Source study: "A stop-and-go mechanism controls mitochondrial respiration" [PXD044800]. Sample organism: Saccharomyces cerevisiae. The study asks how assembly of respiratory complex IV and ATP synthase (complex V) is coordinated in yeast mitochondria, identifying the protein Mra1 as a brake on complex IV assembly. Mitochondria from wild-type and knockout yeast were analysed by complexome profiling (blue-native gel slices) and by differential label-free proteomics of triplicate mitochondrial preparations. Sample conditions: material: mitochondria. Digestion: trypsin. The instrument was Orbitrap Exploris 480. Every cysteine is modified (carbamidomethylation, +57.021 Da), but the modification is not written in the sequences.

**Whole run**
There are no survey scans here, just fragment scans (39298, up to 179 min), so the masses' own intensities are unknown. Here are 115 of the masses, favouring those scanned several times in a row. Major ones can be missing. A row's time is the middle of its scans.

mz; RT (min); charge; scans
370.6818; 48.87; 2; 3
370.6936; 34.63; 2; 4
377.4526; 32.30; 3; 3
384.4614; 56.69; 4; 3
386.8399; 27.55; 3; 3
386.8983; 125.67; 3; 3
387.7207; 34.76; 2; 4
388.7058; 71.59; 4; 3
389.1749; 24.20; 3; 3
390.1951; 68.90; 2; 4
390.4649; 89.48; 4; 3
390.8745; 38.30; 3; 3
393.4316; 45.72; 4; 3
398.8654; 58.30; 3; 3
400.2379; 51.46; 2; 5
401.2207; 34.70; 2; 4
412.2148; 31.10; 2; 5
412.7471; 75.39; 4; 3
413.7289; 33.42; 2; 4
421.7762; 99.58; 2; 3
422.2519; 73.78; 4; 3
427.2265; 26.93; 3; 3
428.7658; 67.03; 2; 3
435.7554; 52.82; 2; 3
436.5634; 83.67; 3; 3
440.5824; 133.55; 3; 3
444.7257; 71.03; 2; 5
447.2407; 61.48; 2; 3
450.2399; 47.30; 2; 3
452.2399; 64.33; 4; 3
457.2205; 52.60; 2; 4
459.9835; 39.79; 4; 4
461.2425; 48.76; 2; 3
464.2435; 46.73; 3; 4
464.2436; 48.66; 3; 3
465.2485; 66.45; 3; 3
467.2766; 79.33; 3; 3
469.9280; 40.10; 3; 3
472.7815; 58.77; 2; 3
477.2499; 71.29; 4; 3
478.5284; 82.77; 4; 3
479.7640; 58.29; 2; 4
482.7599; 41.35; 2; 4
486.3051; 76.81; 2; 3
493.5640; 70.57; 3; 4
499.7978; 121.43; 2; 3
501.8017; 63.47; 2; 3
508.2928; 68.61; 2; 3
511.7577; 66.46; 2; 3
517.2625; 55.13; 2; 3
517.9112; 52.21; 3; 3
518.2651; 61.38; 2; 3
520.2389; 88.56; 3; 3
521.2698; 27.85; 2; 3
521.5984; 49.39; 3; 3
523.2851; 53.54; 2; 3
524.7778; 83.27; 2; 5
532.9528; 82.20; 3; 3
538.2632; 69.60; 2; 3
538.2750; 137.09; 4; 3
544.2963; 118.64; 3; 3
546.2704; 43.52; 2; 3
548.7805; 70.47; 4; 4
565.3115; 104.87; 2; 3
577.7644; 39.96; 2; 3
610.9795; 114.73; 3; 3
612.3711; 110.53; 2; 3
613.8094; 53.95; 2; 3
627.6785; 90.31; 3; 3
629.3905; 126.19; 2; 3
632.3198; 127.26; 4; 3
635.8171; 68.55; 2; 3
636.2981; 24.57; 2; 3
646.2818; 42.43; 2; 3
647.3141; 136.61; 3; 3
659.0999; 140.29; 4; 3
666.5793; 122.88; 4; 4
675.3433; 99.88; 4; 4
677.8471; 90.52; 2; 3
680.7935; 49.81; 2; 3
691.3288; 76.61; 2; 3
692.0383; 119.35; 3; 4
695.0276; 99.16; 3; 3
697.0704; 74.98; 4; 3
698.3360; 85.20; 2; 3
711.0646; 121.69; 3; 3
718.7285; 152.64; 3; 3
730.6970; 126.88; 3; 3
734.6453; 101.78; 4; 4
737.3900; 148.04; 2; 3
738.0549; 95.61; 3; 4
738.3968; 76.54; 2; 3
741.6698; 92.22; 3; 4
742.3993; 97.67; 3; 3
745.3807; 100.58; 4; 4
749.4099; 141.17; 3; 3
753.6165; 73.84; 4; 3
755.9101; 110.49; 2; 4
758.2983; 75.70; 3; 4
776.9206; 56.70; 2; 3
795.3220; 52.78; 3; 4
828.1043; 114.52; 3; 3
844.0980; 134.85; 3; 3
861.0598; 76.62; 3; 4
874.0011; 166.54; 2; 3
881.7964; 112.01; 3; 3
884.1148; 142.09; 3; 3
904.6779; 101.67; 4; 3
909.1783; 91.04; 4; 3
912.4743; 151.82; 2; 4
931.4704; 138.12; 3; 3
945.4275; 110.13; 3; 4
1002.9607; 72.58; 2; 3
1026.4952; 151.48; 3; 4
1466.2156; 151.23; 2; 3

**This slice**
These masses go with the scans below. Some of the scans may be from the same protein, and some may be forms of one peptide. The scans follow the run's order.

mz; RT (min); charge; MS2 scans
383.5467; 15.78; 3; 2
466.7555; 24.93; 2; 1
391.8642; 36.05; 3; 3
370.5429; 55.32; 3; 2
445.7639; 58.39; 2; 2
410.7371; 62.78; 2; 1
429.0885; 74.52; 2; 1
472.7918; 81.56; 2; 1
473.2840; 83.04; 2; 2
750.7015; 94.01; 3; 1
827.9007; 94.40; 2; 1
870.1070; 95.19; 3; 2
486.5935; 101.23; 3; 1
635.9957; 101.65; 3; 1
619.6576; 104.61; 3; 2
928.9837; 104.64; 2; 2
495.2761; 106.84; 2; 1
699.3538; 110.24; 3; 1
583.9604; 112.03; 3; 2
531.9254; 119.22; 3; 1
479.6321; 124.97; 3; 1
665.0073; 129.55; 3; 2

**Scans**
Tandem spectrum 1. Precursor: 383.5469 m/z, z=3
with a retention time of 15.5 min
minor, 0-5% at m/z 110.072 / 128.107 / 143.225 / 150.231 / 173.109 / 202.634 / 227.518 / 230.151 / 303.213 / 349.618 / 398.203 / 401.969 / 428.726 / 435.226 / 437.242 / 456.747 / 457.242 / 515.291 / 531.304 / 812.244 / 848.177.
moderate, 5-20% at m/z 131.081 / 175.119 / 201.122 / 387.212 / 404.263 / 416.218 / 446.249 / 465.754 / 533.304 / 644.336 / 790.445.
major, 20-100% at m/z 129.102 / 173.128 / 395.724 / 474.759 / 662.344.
Fragment annotation:
175.119,y1
303.213,y2
404.263,y3
202.634,y3++
533.304,y4
662.344,y5
790.445,y6
395.724,y6++
446.249,y7++
474.759,y8++
531.304,y9++
201.122,b2
515.291,y4-H2O
644.336,y5-H2O
387.212,y6-NH3++
437.242,y7-H2O++
465.754,y8-H2O++
173.128,a2
230.151,a3
Assignment: SIGTKEETKR
Probability: 99%
From: 2-oxoglutarate dehydrogenase, mitochondrial (KGD1, P20967)

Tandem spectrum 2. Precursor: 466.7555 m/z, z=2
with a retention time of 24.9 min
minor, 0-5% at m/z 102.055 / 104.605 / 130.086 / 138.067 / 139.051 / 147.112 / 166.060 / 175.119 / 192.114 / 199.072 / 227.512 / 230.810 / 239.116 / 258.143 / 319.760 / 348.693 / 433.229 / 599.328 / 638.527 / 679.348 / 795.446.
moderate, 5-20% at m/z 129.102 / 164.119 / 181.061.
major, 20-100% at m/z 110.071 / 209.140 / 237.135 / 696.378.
Fragment annotation:
175.119,y1
599.328,y6
696.378,y7
348.693,y7++
795.446,y8
237.135,b2
679.348,y7-NH3
209.140,a2
110.071,imm. H
Assignment: HVPGPAQAR
Probability: 98%
From: Protein PET122, mitochondrial (PET122, P10355)

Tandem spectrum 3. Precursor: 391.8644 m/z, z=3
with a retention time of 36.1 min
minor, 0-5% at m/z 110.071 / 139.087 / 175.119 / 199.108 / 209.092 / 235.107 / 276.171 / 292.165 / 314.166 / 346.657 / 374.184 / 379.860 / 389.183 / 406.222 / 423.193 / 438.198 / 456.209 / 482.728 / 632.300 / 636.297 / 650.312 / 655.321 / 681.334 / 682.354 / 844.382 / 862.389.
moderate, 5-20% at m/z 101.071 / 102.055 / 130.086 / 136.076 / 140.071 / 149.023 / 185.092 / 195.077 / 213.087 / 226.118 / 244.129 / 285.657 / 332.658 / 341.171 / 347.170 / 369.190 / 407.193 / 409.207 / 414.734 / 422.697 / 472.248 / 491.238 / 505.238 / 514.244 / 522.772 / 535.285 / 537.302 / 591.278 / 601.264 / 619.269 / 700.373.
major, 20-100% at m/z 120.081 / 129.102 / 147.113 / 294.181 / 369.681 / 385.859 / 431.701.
Fragment annotation:
147.113,y1
294.181,y2
409.207,y3
537.302,y4
700.373,y5
414.734,y6++
472.248,y7++
522.772,y8++
514.244,b8++
129.102,y1-H2O
130.086,y1-NH3
276.171,y2-H2O
682.354,y5-H2O
406.222,y6-NH3++
213.087,b2-H2O
456.209,b4-H2O
619.269,b5-H2O
374.184,b6-H2O++
862.389,b7-H2O
431.701,b7-H2O++
505.238,b8-H2O++
102.055,a1
385.859,parent-H2O+++
244.129,internal DK
292.165,internal KY
407.193,internal DKY
535.285,internal DKYK
120.081,imm. F
136.076,imm. Y
Assignment: ETDKYKDFK
Probability: 99%
From: 2-oxoglutarate dehydrogenase, mitochondrial (KGD1, P20967)

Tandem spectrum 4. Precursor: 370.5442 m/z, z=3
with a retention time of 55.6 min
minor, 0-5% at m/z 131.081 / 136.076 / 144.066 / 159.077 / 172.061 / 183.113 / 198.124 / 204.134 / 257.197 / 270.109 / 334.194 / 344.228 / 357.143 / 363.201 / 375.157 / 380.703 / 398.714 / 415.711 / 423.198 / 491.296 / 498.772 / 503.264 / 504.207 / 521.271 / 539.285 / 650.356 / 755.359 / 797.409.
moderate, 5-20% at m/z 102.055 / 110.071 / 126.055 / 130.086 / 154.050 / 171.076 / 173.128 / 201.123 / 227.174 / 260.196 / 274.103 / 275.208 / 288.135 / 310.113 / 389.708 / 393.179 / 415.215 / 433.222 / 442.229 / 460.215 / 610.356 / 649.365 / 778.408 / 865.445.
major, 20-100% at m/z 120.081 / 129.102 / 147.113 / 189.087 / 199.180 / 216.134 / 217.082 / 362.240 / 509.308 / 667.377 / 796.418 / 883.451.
Fragment annotation:
147.113,y1
275.208,y2
362.240,y3
509.308,y4
610.356,y5
667.377,y6
334.194,y6++
796.418,y7
398.714,y7++
883.451,y8
442.229,y8++
498.772,y9++
227.174,b2
129.102,y1-H2O
130.086,y1-NH3
257.197,y2-H2O
344.228,y3-H2O
491.296,y4-H2O
649.365,y6-H2O
650.356,y6-NH3
778.408,y7-H2O
389.708,y7-H2O++
865.445,y8-H2O
433.222,y8-H2O++
199.180,a2
131.081,internal GT-CO
159.077,internal GT
173.128,internal IS-CO
183.113,internal IS-H2O
189.087,internal SE-CO
198.124,internal SK-H2O
201.123,internal IS
216.134,internal SK
217.082,internal SE
274.103,internal SEG
363.201,internal FSK
393.179,internal GTFS
102.055,imm. E
120.081,imm. F
Assignment: LISEGTFSKK
Probability: 99%
From: 2-oxoglutarate dehydrogenase, mitochondrial (KGD1, P20967)

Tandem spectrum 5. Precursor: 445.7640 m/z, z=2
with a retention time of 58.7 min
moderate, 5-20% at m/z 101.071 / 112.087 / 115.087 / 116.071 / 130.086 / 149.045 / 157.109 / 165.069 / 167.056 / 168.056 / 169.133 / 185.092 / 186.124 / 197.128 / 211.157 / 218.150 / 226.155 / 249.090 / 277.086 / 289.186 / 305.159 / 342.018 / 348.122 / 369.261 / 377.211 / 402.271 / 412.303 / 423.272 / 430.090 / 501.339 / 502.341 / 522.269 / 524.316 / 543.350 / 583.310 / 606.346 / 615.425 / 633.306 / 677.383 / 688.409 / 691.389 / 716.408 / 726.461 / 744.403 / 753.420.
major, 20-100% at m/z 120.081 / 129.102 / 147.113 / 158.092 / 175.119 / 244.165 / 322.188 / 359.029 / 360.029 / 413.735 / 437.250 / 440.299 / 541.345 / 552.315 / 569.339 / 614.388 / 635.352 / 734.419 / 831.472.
Fragment annotation:
175.119,y1
322.188,y2
522.269,y4
635.352,y5
734.419,y6
369.261,b3
440.299,b4
569.339,b5
716.408,b6
157.109,y1-H2O
158.092,y1-NH3
305.159,y2-NH3
423.272,b4-NH3
552.315,b5-NH3
412.303,a4
541.345,a5
437.250,parent-NH3++
112.087,imm. R-NH3
120.081,imm. F
Assignment: RVLAEFR
Probability: 99%
From: Protein PET122, mitochondrial (PET122, P10355)

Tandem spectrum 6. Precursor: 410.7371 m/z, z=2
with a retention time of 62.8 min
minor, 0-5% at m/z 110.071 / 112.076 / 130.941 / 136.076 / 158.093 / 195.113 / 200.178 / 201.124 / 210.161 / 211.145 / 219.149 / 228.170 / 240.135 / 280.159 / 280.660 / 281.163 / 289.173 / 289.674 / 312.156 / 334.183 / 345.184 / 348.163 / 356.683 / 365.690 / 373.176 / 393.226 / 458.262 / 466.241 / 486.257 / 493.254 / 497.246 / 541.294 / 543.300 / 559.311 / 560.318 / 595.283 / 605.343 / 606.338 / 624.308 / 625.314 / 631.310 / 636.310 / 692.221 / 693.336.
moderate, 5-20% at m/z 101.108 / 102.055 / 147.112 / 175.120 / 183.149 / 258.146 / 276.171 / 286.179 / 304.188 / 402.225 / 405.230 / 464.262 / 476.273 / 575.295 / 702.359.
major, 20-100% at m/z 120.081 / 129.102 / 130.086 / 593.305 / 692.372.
Fragment annotation:
175.120,y1
393.226,y3
464.262,y4
593.305,y5
692.372,y6
228.170,b2
158.093,y1-NH3
575.295,y5-H2O
210.161,b2-H2O
211.145,b2-NH3
101.108,a1
200.178,a2
402.225,parent-NH3++
102.055,imm. E
120.081,imm. F
Assignment: KVEAFAR
Probability: 99%
From: Protein PET122, mitochondrial (PET122, P10355)

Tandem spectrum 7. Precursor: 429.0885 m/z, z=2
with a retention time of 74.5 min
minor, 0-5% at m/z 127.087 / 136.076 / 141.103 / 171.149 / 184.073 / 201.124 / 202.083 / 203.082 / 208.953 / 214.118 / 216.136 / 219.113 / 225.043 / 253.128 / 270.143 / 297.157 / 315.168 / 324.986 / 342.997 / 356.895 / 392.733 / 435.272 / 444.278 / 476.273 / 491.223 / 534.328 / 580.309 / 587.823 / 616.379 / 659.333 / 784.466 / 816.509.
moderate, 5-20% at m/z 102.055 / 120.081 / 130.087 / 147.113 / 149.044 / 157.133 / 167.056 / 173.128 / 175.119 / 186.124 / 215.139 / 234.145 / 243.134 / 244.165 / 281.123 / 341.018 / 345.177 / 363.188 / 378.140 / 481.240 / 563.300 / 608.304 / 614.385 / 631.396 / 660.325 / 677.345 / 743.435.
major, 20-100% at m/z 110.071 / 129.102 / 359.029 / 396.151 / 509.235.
Fragment annotation: none
Assignment: unassigned

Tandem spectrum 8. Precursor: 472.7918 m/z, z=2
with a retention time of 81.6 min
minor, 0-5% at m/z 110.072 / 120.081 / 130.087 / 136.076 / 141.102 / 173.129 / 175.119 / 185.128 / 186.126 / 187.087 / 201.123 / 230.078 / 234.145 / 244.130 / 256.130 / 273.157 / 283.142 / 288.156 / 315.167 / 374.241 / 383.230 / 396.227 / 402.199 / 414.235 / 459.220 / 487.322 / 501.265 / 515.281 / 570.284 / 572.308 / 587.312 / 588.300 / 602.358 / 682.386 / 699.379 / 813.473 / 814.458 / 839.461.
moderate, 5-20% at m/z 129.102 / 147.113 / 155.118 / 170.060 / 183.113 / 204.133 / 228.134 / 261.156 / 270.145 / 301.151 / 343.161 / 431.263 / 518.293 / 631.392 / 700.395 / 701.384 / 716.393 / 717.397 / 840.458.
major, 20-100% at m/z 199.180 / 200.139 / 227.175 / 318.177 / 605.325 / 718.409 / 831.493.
Fragment annotation:
147.113,y1
204.133,y2
318.177,y3
431.263,y4
518.293,y5
605.325,y6
718.409,y7
831.493,y8
227.175,b2
129.102,y1-H2O
130.087,y1-NH3
186.126,y2-H2O
301.151,y3-NH3
414.235,y4-NH3
501.265,y5-NH3
587.312,y6-H2O
588.300,y6-NH3
700.395,y7-H2O
701.384,y7-NH3
199.180,a2
173.129,internal LS-CO
183.113,internal LS-H2O
200.139,internal LN-CO
201.123,internal LS
228.134,internal LN
270.145,internal LSS-H2O
288.156,internal LSS
315.167,internal SLN
402.199,internal SSLN
Assignment: ILLSSLNGK
Probability: 99%
From: Protein PET122, mitochondrial (PET122, P10355)

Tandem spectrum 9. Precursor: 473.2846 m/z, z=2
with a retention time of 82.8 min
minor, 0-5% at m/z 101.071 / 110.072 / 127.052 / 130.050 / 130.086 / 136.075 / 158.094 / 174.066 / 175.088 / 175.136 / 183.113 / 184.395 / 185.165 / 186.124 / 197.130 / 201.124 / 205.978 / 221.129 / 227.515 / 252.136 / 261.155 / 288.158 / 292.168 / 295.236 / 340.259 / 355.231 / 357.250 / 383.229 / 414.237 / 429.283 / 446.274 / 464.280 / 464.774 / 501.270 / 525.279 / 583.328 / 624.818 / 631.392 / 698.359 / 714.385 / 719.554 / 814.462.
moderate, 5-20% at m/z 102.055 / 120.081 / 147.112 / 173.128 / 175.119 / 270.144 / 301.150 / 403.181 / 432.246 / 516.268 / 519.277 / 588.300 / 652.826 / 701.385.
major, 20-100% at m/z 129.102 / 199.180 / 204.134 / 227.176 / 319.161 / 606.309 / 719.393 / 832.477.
Compared with scan 8, the neutral mass is about 0.99 Da heavier. The peaks in common include scan 8's b2, y1 and y2. Moved by the same mass: that scan's y3 to 319.161, y4 to 432.246, y5 to 519.277, y6 to 606.309, y7 to 719.393.
Fragment annotation:
147.112,y1
204.134,y2
319.161,y3
432.246,y4
519.277,y5
606.309,y6
719.393,y7
832.477,y8
227.176,b2
340.259,b3
129.102,y1-H2O
130.086,y1-NH3
186.124,y2-H2O
301.150,y3-H2O
414.237,y4-H2O
501.270,y5-H2O
588.300,y6-H2O
701.385,y7-H2O
814.462,y8-H2O
199.180,a2
464.280,parent-H2O++
464.774,parent-NH3++
173.128,internal LS-CO
183.113,internal LS-H2O
201.124,internal LS
403.181,internal SSLN(deam)
Assignment: ILLSSLN(deam)GK
Probability: 99%
From: Protein PET122, mitochondrial (PET122, P10355)

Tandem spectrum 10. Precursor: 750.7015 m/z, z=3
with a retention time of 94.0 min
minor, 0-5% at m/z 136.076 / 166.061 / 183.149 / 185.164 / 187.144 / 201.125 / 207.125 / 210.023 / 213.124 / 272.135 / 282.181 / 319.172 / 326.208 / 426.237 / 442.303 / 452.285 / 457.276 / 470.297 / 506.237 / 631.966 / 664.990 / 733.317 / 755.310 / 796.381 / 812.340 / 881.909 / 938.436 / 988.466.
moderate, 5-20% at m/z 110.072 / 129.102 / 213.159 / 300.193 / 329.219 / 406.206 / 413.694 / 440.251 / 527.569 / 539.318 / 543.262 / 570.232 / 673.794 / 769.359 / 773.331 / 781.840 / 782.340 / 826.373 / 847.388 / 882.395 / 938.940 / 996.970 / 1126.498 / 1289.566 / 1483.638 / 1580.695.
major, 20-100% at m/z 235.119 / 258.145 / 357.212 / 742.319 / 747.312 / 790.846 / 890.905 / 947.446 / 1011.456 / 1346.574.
Fragment annotation:
319.172,y3
406.206,y4
543.262,y5
272.135,y5++
769.359,y7
826.373,y8
413.694,y8++
1011.456,y10
506.237,y10++
1126.498,y11
1289.566,y12
1346.574,y13
673.794,y13++
1483.638,y14
742.319,y14++
1580.695,y15
790.846,y15++
847.388,y16++
890.905,y17++
947.446,y18++
996.970,y19++
664.990,y19+++
258.145,b3
357.212,b4
470.297,b5
733.317,y14-H2O++
781.840,y15-H2O++
782.340,y15-NH3++
881.909,y17-H2O++
882.395,y17-NH3++
938.436,y18-H2O++
938.940,y18-NH3++
988.466,y19-NH3++
452.285,b5-H2O
539.318,b6-H2O
329.219,a4
442.303,a5
185.164,internal LV-CO
201.125,internal LS
207.125,internal PH-CO
213.159,internal LV
235.119,internal PH
282.181,internal VLS-H2O
300.193,internal VLS
570.232,internal PHGYD
110.072,imm. H
136.076,imm. Y
Assignment: SGLVLSLPHGYDGQGPEHSSGR
Probability: 99%
From: 2-oxoglutarate dehydrogenase, mitochondrial (KGD1, P20967)

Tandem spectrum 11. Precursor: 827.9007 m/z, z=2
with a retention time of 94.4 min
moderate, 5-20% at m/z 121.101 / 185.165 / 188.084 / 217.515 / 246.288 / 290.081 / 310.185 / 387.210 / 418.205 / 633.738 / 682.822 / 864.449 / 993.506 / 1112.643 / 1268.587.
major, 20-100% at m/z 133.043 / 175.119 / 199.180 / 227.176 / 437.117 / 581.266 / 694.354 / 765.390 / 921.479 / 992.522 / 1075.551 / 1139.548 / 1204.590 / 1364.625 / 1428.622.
Fragment annotation:
175.119,y1
418.205,y3
581.266,y4
694.354,y5
765.390,y6
864.449,y7
921.479,y8
992.522,y9
1139.548,y10
1268.587,y11
1428.622,y12
227.176,b2
387.210,b3
1075.551,y10-CH4SO
1204.590,y11-CH4SO
1364.625,y12-CH4SO
199.180,a2
290.081,internal CE
437.117,internal CEM(ox)
133.043,imm. C(cam)
Assignment: LLCEM(ox)AGVALYQDR
Probability: 99%
From: Protein PET122, mitochondrial (PET122, P10355)

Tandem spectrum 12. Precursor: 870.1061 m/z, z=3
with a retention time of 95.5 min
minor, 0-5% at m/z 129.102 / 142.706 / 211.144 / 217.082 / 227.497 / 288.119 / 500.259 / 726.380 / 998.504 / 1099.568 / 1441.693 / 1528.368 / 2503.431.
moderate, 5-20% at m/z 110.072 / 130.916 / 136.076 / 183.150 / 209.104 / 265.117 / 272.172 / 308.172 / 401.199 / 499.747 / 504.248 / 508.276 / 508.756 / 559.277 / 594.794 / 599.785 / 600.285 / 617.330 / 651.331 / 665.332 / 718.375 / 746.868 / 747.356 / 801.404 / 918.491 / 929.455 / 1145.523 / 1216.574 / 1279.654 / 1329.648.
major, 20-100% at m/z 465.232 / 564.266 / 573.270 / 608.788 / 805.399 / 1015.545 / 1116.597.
Fragment annotation:
504.248,y4
617.330,y5
718.375,y6
805.399,y7
918.491,y8
1015.545,y9
508.276,y9++
1116.597,y10
1279.654,y11
209.104,b2
308.172,b3
801.404,b7
401.199,b7++
929.455,b8
465.232,b8++
508.756,b9++
1145.523,b10
573.270,b10++
1216.574,b11
608.788,b11++
1329.648,b12
665.332,b12++
746.868,b13++
129.102,y1-H2O
998.504,y9-NH3
1099.568,y10-NH3
499.747,b9-H2O++
564.266,b10-H2O++
599.785,b11-H2O++
600.285,b11-NH3++
183.150,internal PL-CO
211.144,internal PL
217.082,internal SE
265.117,internal YT
288.119,internal SEA
110.072,imm. H
136.076,imm. Y
Assignment: HAVLHDQQSEAIYTPLSTLNNEK
Probability: 99%
From: 2-oxoglutarate dehydrogenase, mitochondrial (KGD1, P20967)

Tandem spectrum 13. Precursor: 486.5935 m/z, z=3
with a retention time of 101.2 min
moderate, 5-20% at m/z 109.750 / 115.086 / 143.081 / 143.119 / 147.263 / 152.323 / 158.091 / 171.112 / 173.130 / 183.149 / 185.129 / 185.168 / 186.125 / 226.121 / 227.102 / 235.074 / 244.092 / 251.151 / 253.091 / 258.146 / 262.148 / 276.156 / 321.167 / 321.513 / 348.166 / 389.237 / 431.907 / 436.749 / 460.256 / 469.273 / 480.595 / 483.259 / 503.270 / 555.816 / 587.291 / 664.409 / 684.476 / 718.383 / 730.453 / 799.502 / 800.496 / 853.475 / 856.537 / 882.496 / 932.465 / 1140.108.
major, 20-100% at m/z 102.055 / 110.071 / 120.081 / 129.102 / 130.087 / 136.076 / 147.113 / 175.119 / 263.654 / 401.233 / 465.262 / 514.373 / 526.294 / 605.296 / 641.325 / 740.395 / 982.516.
Fragment annotation:
147.113,y1
276.156,y2
389.237,y3
526.294,y4
263.654,y4++
641.325,y5
321.167,y5++
740.395,y6
853.475,y7
982.516,y8
555.816,y9++
235.074,b2
348.166,b3
605.296,b5
718.383,b6
932.465,b8
129.102,y1-H2O
130.087,y1-NH3
258.146,y2-H2O
483.259,y8-NH3++
587.291,b5-H2O
465.262,parent-CH4SO+++
480.595,parent-H2O+++
251.151,internal HL
253.091,internal DH
102.055,imm. E
110.071,imm. H
Assignment: M(ox)SLKEIVDHLEK
Probability: 99%
From: 2-oxoglutarate dehydrogenase, mitochondrial (KGD1, P20967)

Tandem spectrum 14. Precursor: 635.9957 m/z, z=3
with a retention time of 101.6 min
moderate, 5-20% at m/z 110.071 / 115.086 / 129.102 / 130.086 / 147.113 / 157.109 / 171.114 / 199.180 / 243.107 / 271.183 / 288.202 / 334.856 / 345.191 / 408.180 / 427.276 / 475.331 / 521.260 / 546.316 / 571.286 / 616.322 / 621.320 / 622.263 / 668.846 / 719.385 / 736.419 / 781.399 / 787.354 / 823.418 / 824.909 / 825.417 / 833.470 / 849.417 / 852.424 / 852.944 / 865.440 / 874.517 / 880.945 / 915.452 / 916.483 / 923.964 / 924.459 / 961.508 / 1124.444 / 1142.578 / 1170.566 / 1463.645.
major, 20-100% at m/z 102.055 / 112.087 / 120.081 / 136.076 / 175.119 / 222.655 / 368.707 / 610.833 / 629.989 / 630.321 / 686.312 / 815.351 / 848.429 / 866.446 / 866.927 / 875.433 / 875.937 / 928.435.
Fragment annotation:
175.119,y1
222.655,y3++
736.419,y5
368.707,y5++
865.440,y6
546.316,y8++
610.833,y9++
781.399,y12++
824.909,y13++
875.433,y14++
345.191,b3
571.286,b5
686.312,b6
815.351,b7
408.180,b7++
928.435,b8
521.260,b9++
1170.566,b10
866.446,b14++
157.109,y1-H2O
427.276,y3-NH3
719.385,y5-NH3
848.429,y6-NH3
961.508,y7-NH3
866.927,y14-NH3++
787.354,a7
629.989,parent-H2O+++
630.321,parent-NH3+++
102.055,imm. E
112.087,imm. R-NH3
136.076,imm. Y
825.417,y13++ 13C
875.937,y14++ 13C
Assignment: RTSPEDELIEYELRR
Probability: 99%
From: Protein PET122, mitochondrial (PET122, P10355)

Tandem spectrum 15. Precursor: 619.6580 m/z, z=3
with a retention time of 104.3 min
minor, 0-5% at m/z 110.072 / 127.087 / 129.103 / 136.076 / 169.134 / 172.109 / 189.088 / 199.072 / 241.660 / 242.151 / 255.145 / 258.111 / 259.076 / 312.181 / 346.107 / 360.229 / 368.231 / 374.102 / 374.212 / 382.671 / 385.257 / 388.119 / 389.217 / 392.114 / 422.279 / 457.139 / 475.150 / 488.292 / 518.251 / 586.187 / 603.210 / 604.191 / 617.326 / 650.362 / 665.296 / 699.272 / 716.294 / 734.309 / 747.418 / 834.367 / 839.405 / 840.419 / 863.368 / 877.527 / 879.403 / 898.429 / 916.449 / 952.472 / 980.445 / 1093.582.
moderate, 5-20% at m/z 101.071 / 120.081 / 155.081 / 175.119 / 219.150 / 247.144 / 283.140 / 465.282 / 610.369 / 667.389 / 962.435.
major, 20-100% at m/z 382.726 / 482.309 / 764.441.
Fragment annotation:
175.119,y1
385.257,y3
482.309,y4
241.660,y4++
610.369,y5
667.389,y6
764.441,y7
382.726,y7++
877.527,y8
247.144,b2
360.229,b3
488.292,b4
617.326,b5
879.403,b7
980.445,b8
368.231,y3-NH3
465.282,y4-NH3
650.362,y6-NH3
747.418,y7-NH3
374.212,y7-NH3++
916.449,b8-CH4SO
962.435,b8-H2O
219.150,a2
127.087,internal PG-CO
155.081,internal PG
242.151,internal LQ
258.111,internal QE
283.140,internal PGQ
374.102,internal EM(ox)D-H2O
389.217,internal FLQ
392.114,internal EM(ox)D
101.071,imm. Q
120.081,imm. F
Assignment: VFLQEM(ox)DTLPGQPPLR
Probability: 99%
From: Protein PET122, mitochondrial (PET122, P10355)

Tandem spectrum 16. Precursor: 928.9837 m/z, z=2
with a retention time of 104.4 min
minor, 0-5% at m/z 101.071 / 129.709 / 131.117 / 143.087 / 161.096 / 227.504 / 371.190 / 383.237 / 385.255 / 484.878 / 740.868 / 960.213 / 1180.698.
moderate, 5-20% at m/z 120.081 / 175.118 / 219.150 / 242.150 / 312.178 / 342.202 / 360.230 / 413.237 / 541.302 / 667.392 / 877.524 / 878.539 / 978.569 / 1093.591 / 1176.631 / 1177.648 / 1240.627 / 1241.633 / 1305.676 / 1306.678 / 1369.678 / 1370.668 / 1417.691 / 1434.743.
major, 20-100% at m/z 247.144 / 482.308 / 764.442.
Same neutral mass as scan 15, at another charge and at about the same time. Shared peaks include that scan's b2, b3, y1, y3, y4, y6, y7 and y8.
Fragment annotation:
175.118,y1
385.255,y3
482.308,y4
667.392,y6
764.442,y7
877.524,y8
978.569,y9
1093.591,y10
1240.627,y11
1369.678,y12
247.144,b2
360.230,b3
1176.631,y11-CH4SO
1305.676,y12-CH4SO
219.150,a2
242.150,internal LQ
371.190,internal LQE
101.071,imm. Q
120.081,imm. F
Assignment: VFLQEM(ox)DTLPGQPPLR
Probability: 99%
From: Protein PET122, mitochondrial (PET122, P10355)

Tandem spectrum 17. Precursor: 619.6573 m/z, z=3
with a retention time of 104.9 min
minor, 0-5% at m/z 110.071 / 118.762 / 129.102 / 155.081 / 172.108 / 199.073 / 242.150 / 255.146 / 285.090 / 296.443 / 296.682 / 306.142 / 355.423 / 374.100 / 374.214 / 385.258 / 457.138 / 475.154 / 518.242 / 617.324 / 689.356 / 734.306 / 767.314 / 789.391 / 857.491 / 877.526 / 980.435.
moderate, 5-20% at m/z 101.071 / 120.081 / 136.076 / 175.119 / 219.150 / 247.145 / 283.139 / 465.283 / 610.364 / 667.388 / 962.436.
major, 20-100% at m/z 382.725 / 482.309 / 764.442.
The same precursor as scan 15. Shared peaks include that scan's y1, y3, y4, y5, y6, y7, y7++ and y8.
Fragment annotation:
175.119,y1
385.258,y3
482.309,y4
610.364,y5
667.388,y6
764.442,y7
382.725,y7++
877.526,y8
247.145,b2
617.324,b5
980.435,b8
465.283,y4-NH3
374.214,y7-NH3++
962.436,b8-H2O
219.150,a2
155.081,internal PG
242.150,internal LQ
283.139,internal PGQ
101.071,imm. Q
120.081,imm. F
Assignment: VFLQEM(ox)DTLPGQPPLR
Probability: 99%
From: Protein PET122, mitochondrial (PET122, P10355)

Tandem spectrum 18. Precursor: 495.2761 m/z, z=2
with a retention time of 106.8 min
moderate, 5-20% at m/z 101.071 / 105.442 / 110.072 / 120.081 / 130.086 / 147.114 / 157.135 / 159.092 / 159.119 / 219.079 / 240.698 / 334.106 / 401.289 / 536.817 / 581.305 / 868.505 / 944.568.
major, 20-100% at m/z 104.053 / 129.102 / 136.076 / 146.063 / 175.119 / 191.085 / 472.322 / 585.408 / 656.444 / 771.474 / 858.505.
Fragment annotation:
175.119,y1
401.289,y3
472.322,y4
585.408,y5
656.444,y6
771.474,y7
858.505,y8
219.079,b2
334.106,b3
191.085,a2
104.053,imm. M
Assignment: MSDALALLR
Probability: 99%
From: Protein PET122, mitochondrial (PET122, P10355)

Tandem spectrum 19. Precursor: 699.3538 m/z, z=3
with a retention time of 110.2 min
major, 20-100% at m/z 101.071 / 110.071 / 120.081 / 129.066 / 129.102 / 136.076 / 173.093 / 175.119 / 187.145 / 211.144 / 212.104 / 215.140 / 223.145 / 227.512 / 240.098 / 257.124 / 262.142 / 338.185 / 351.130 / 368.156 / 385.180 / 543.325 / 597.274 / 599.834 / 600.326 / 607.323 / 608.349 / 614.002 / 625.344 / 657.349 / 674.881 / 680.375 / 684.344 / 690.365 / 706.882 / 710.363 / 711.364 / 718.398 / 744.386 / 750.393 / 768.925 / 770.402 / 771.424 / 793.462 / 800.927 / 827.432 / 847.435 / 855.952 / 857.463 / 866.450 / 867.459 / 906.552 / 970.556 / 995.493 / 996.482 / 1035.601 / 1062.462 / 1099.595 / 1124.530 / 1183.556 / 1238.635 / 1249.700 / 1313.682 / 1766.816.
Fragment annotation:
175.119,y1
607.323,y5
744.386,y6
857.463,y7
970.556,y8
1099.595,y9
599.834,y10++
1313.682,y11
657.349,y11++
706.882,y12++
750.393,y13++
800.927,y14++
240.098,b2
368.156,b3
543.325,y5-CH4SO
906.552,y8-CH4SO
1035.601,y9-CH4SO
674.881,y12-CH4SO++
718.398,y13-CH4SO++
768.925,y14-CH4SO++
855.952,y15-H2O++
351.130,b3-NH3
212.104,a2
101.071,imm. Q
110.071,imm. H
Assignment: (pyro)-QQQQTSVDVELLHTM(ox)LAR
Probability: 99%
From: Protein PET122, mitochondrial (PET122, P10355)

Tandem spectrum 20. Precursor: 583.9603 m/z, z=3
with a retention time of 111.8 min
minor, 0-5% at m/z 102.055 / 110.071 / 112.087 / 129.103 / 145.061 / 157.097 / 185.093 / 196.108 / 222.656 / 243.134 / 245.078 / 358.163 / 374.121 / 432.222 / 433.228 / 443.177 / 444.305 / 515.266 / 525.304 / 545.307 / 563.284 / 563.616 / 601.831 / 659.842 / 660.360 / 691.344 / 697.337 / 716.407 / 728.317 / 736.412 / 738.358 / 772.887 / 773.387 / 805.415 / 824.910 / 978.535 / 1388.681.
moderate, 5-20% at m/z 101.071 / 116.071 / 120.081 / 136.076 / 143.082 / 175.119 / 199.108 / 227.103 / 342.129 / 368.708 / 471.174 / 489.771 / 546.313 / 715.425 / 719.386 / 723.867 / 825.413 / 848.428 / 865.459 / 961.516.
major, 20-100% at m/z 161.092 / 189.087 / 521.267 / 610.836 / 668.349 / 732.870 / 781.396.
Compared with scan 14, this peptide measures about 156.11 Da lighter. Shared peaks include that scan's y3++, y5, y5++, y6, y8++, y9++, y12++ and y13++. Moved by the same mass: that scan's b3 to 189.087 (b2 here).
Fragment annotation:
175.119,y1
444.305,y3
222.656,y3++
736.412,y5
368.708,y5++
865.459,y6
433.228,y6++
978.535,y7
489.771,y7++
546.313,y8++
610.836,y9++
668.349,y10++
732.870,y11++
781.396,y12++
521.267,y12+++
824.910,y13++
189.087,b2
719.386,y5-NH3
848.428,y6-NH3
961.516,y7-NH3
601.831,y9-H2O++
723.867,y11-H2O++
772.887,y12-NH3++
161.092,a2
157.097,internal SP-CO
185.093,internal SP
199.108,internal PE-CO
227.103,internal PE
243.134,internal EL
245.078,internal ED
342.129,internal PED
358.163,internal DEL
374.121,internal EDE
471.174,internal PEDE
697.337,internal PEDELI
102.055,imm. E
112.087,imm. R-NH3
136.076,imm. Y
773.387,y12-NH3++ 13C
825.413,y13++ 13C
Assignment: TSPEDELIEYELRR
Probability: 99%
From: Protein PET122, mitochondrial (PET122, P10355)

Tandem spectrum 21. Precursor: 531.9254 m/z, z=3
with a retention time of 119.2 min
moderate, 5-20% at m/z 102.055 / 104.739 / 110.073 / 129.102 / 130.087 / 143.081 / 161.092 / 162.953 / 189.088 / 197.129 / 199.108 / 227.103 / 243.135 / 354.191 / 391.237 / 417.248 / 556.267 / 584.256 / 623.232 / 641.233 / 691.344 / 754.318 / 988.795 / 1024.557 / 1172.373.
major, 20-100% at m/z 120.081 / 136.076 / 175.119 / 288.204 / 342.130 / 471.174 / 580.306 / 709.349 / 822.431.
Compared with scan 20, this peptide measures about 156.10 Da lighter. Recurring here: that scan's b2 and y1. Moved by the same mass: that scan's y3 to 288.204 (y2 here), y5 to 580.306 (y4 here), y6 to 709.349 (y5 here), y7 to 822.431 (y6 here).
Fragment annotation:
175.119,y1
288.204,y2
417.248,y3
580.306,y4
709.349,y5
822.431,y6
189.088,b2
691.344,y5-H2O
641.233,b6-H2O
754.318,b7-H2O
161.092,a2
199.108,internal PE-CO
227.103,internal PE
243.135,internal EL
342.130,internal PED
471.174,internal PEDE
584.256,internal PEDEL
102.055,imm. E
136.076,imm. Y
Assignment: TSPEDELIEYELR
Probability: 99%
From: Protein PET122, mitochondrial (PET122, P10355)

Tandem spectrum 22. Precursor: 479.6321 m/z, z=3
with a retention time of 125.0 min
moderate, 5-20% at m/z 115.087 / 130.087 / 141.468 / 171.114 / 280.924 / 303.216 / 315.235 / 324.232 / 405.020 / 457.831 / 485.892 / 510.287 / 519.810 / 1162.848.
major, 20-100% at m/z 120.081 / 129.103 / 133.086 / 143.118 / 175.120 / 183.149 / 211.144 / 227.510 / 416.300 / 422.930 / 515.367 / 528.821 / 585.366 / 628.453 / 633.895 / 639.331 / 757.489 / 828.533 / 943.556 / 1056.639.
Fragment annotation:
175.120,y1
303.216,y2
416.300,y3
515.367,y4
628.453,y5
757.489,y6
828.533,y7
943.556,y8
1056.639,y9
528.821,y9++
585.366,y10++
633.895,y11++
422.930,y11+++
171.114,b2
143.118,a2
183.149,internal LP-CO
211.144,internal LP
Assignment: GLPLLDAELVIKR
Probability: 99%
From: Protein PET122, mitochondrial (PET122, P10355)

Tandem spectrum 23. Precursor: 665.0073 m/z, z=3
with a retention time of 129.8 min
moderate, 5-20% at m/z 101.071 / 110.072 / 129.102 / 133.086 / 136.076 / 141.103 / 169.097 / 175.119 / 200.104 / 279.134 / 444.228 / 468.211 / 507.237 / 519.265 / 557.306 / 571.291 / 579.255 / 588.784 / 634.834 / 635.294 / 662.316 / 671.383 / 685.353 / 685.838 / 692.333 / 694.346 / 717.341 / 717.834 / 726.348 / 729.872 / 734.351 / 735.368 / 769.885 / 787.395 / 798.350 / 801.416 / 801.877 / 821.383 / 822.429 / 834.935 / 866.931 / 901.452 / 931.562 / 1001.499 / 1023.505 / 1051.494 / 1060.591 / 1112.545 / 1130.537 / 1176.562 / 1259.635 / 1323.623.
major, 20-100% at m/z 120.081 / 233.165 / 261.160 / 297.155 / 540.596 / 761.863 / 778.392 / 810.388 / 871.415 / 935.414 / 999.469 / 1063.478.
Fragment annotation:
175.119,y1
507.237,y4
635.294,y5
798.350,y6
935.414,y7
468.211,y7++
1063.478,y8
1176.562,y9
588.784,y9++
1323.623,y10
662.316,y10++
726.348,y11++
761.863,y12++
810.388,y13++
540.596,y13+++
866.931,y14++
261.160,b2
571.291,y5-CH4SO
871.415,y7-CH4SO
999.469,y8-CH4SO
1259.635,y10-CH4SO
694.346,y11-CH4SO++
717.834,y11-NH3++
778.392,y13-CH4SO++
801.877,y13-NH3++
834.935,y14-CH4SO++
901.452,b15-NH3++
233.165,a2
141.103,internal PA-CO
169.097,internal PA
200.104,internal AQ
297.155,internal PAQ
557.306,internal PAQFL
101.071,imm. Q
110.072,imm. H
120.081,imm. F
136.076,imm. Y
Assignment: LFLPAQFLQHYQAM(ox)NR
Probability: 99%
From: Protein PET122, mitochondrial (PET122, P10355)

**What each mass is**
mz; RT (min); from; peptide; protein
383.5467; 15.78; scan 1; SIGTKEETKR; KGD1
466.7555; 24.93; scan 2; HVPGPAQAR; PET122
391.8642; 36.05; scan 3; ETDKYKDFK; KGD1
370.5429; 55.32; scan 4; LISEGTFSKK; KGD1
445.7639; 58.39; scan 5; RVLAEFR; PET122
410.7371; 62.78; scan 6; KVEAFAR; PET122
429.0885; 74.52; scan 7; no label; -
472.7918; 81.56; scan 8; ILLSSLNGK; PET122
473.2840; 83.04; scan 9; ILLSSLN(deam)GK; PET122
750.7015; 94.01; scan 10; SGLVLSLPHGYDGQGPEHSSGR; KGD1
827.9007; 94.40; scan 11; LLCEM(ox)AGVALYQDR; PET122
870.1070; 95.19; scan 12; HAVLHDQQSEAIYTPLSTLNNEK; KGD1
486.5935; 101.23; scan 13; M(ox)SLKEIVDHLEK; KGD1
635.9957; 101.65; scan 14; RTSPEDELIEYELRR; PET122
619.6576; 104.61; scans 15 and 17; VFLQEM(ox)DTLPGQPPLR; PET122
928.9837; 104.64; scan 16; VFLQEM(ox)DTLPGQPPLR; PET122
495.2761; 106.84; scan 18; MSDALALLR; PET122
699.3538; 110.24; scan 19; (pyro)-QQQQTSVDVELLHTM(ox)LAR; PET122
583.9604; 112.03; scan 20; TSPEDELIEYELRR; PET122
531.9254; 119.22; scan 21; TSPEDELIEYELR; PET122
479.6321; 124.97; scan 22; GLPLLDAELVIKR; PET122
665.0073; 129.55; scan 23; LFLPAQFLQHYQAM(ox)NR; PET122

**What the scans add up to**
- Scans 1, 3, 4, 10, 12 and 13: 6 peptides of 2-oxoglutarate dehydrogenase, mitochondrial (KGD1, P20967). These scans cover residues 195-206, 539-548, 682-704, 767-788, 883-892 and 971-979 of its 1014 residues.
- Scans 2, 5, 6, 8, 9, 11, 14, 15, 16, 17, 18, 19, 20, 21, 22 and 23: 13 peptides of Protein PET122, mitochondrial (PET122, P10355). These scans cover residues 17-52, 81-110, 113-127, 129-135, 149-164, 215-230 and 235-247 of its 254 residues.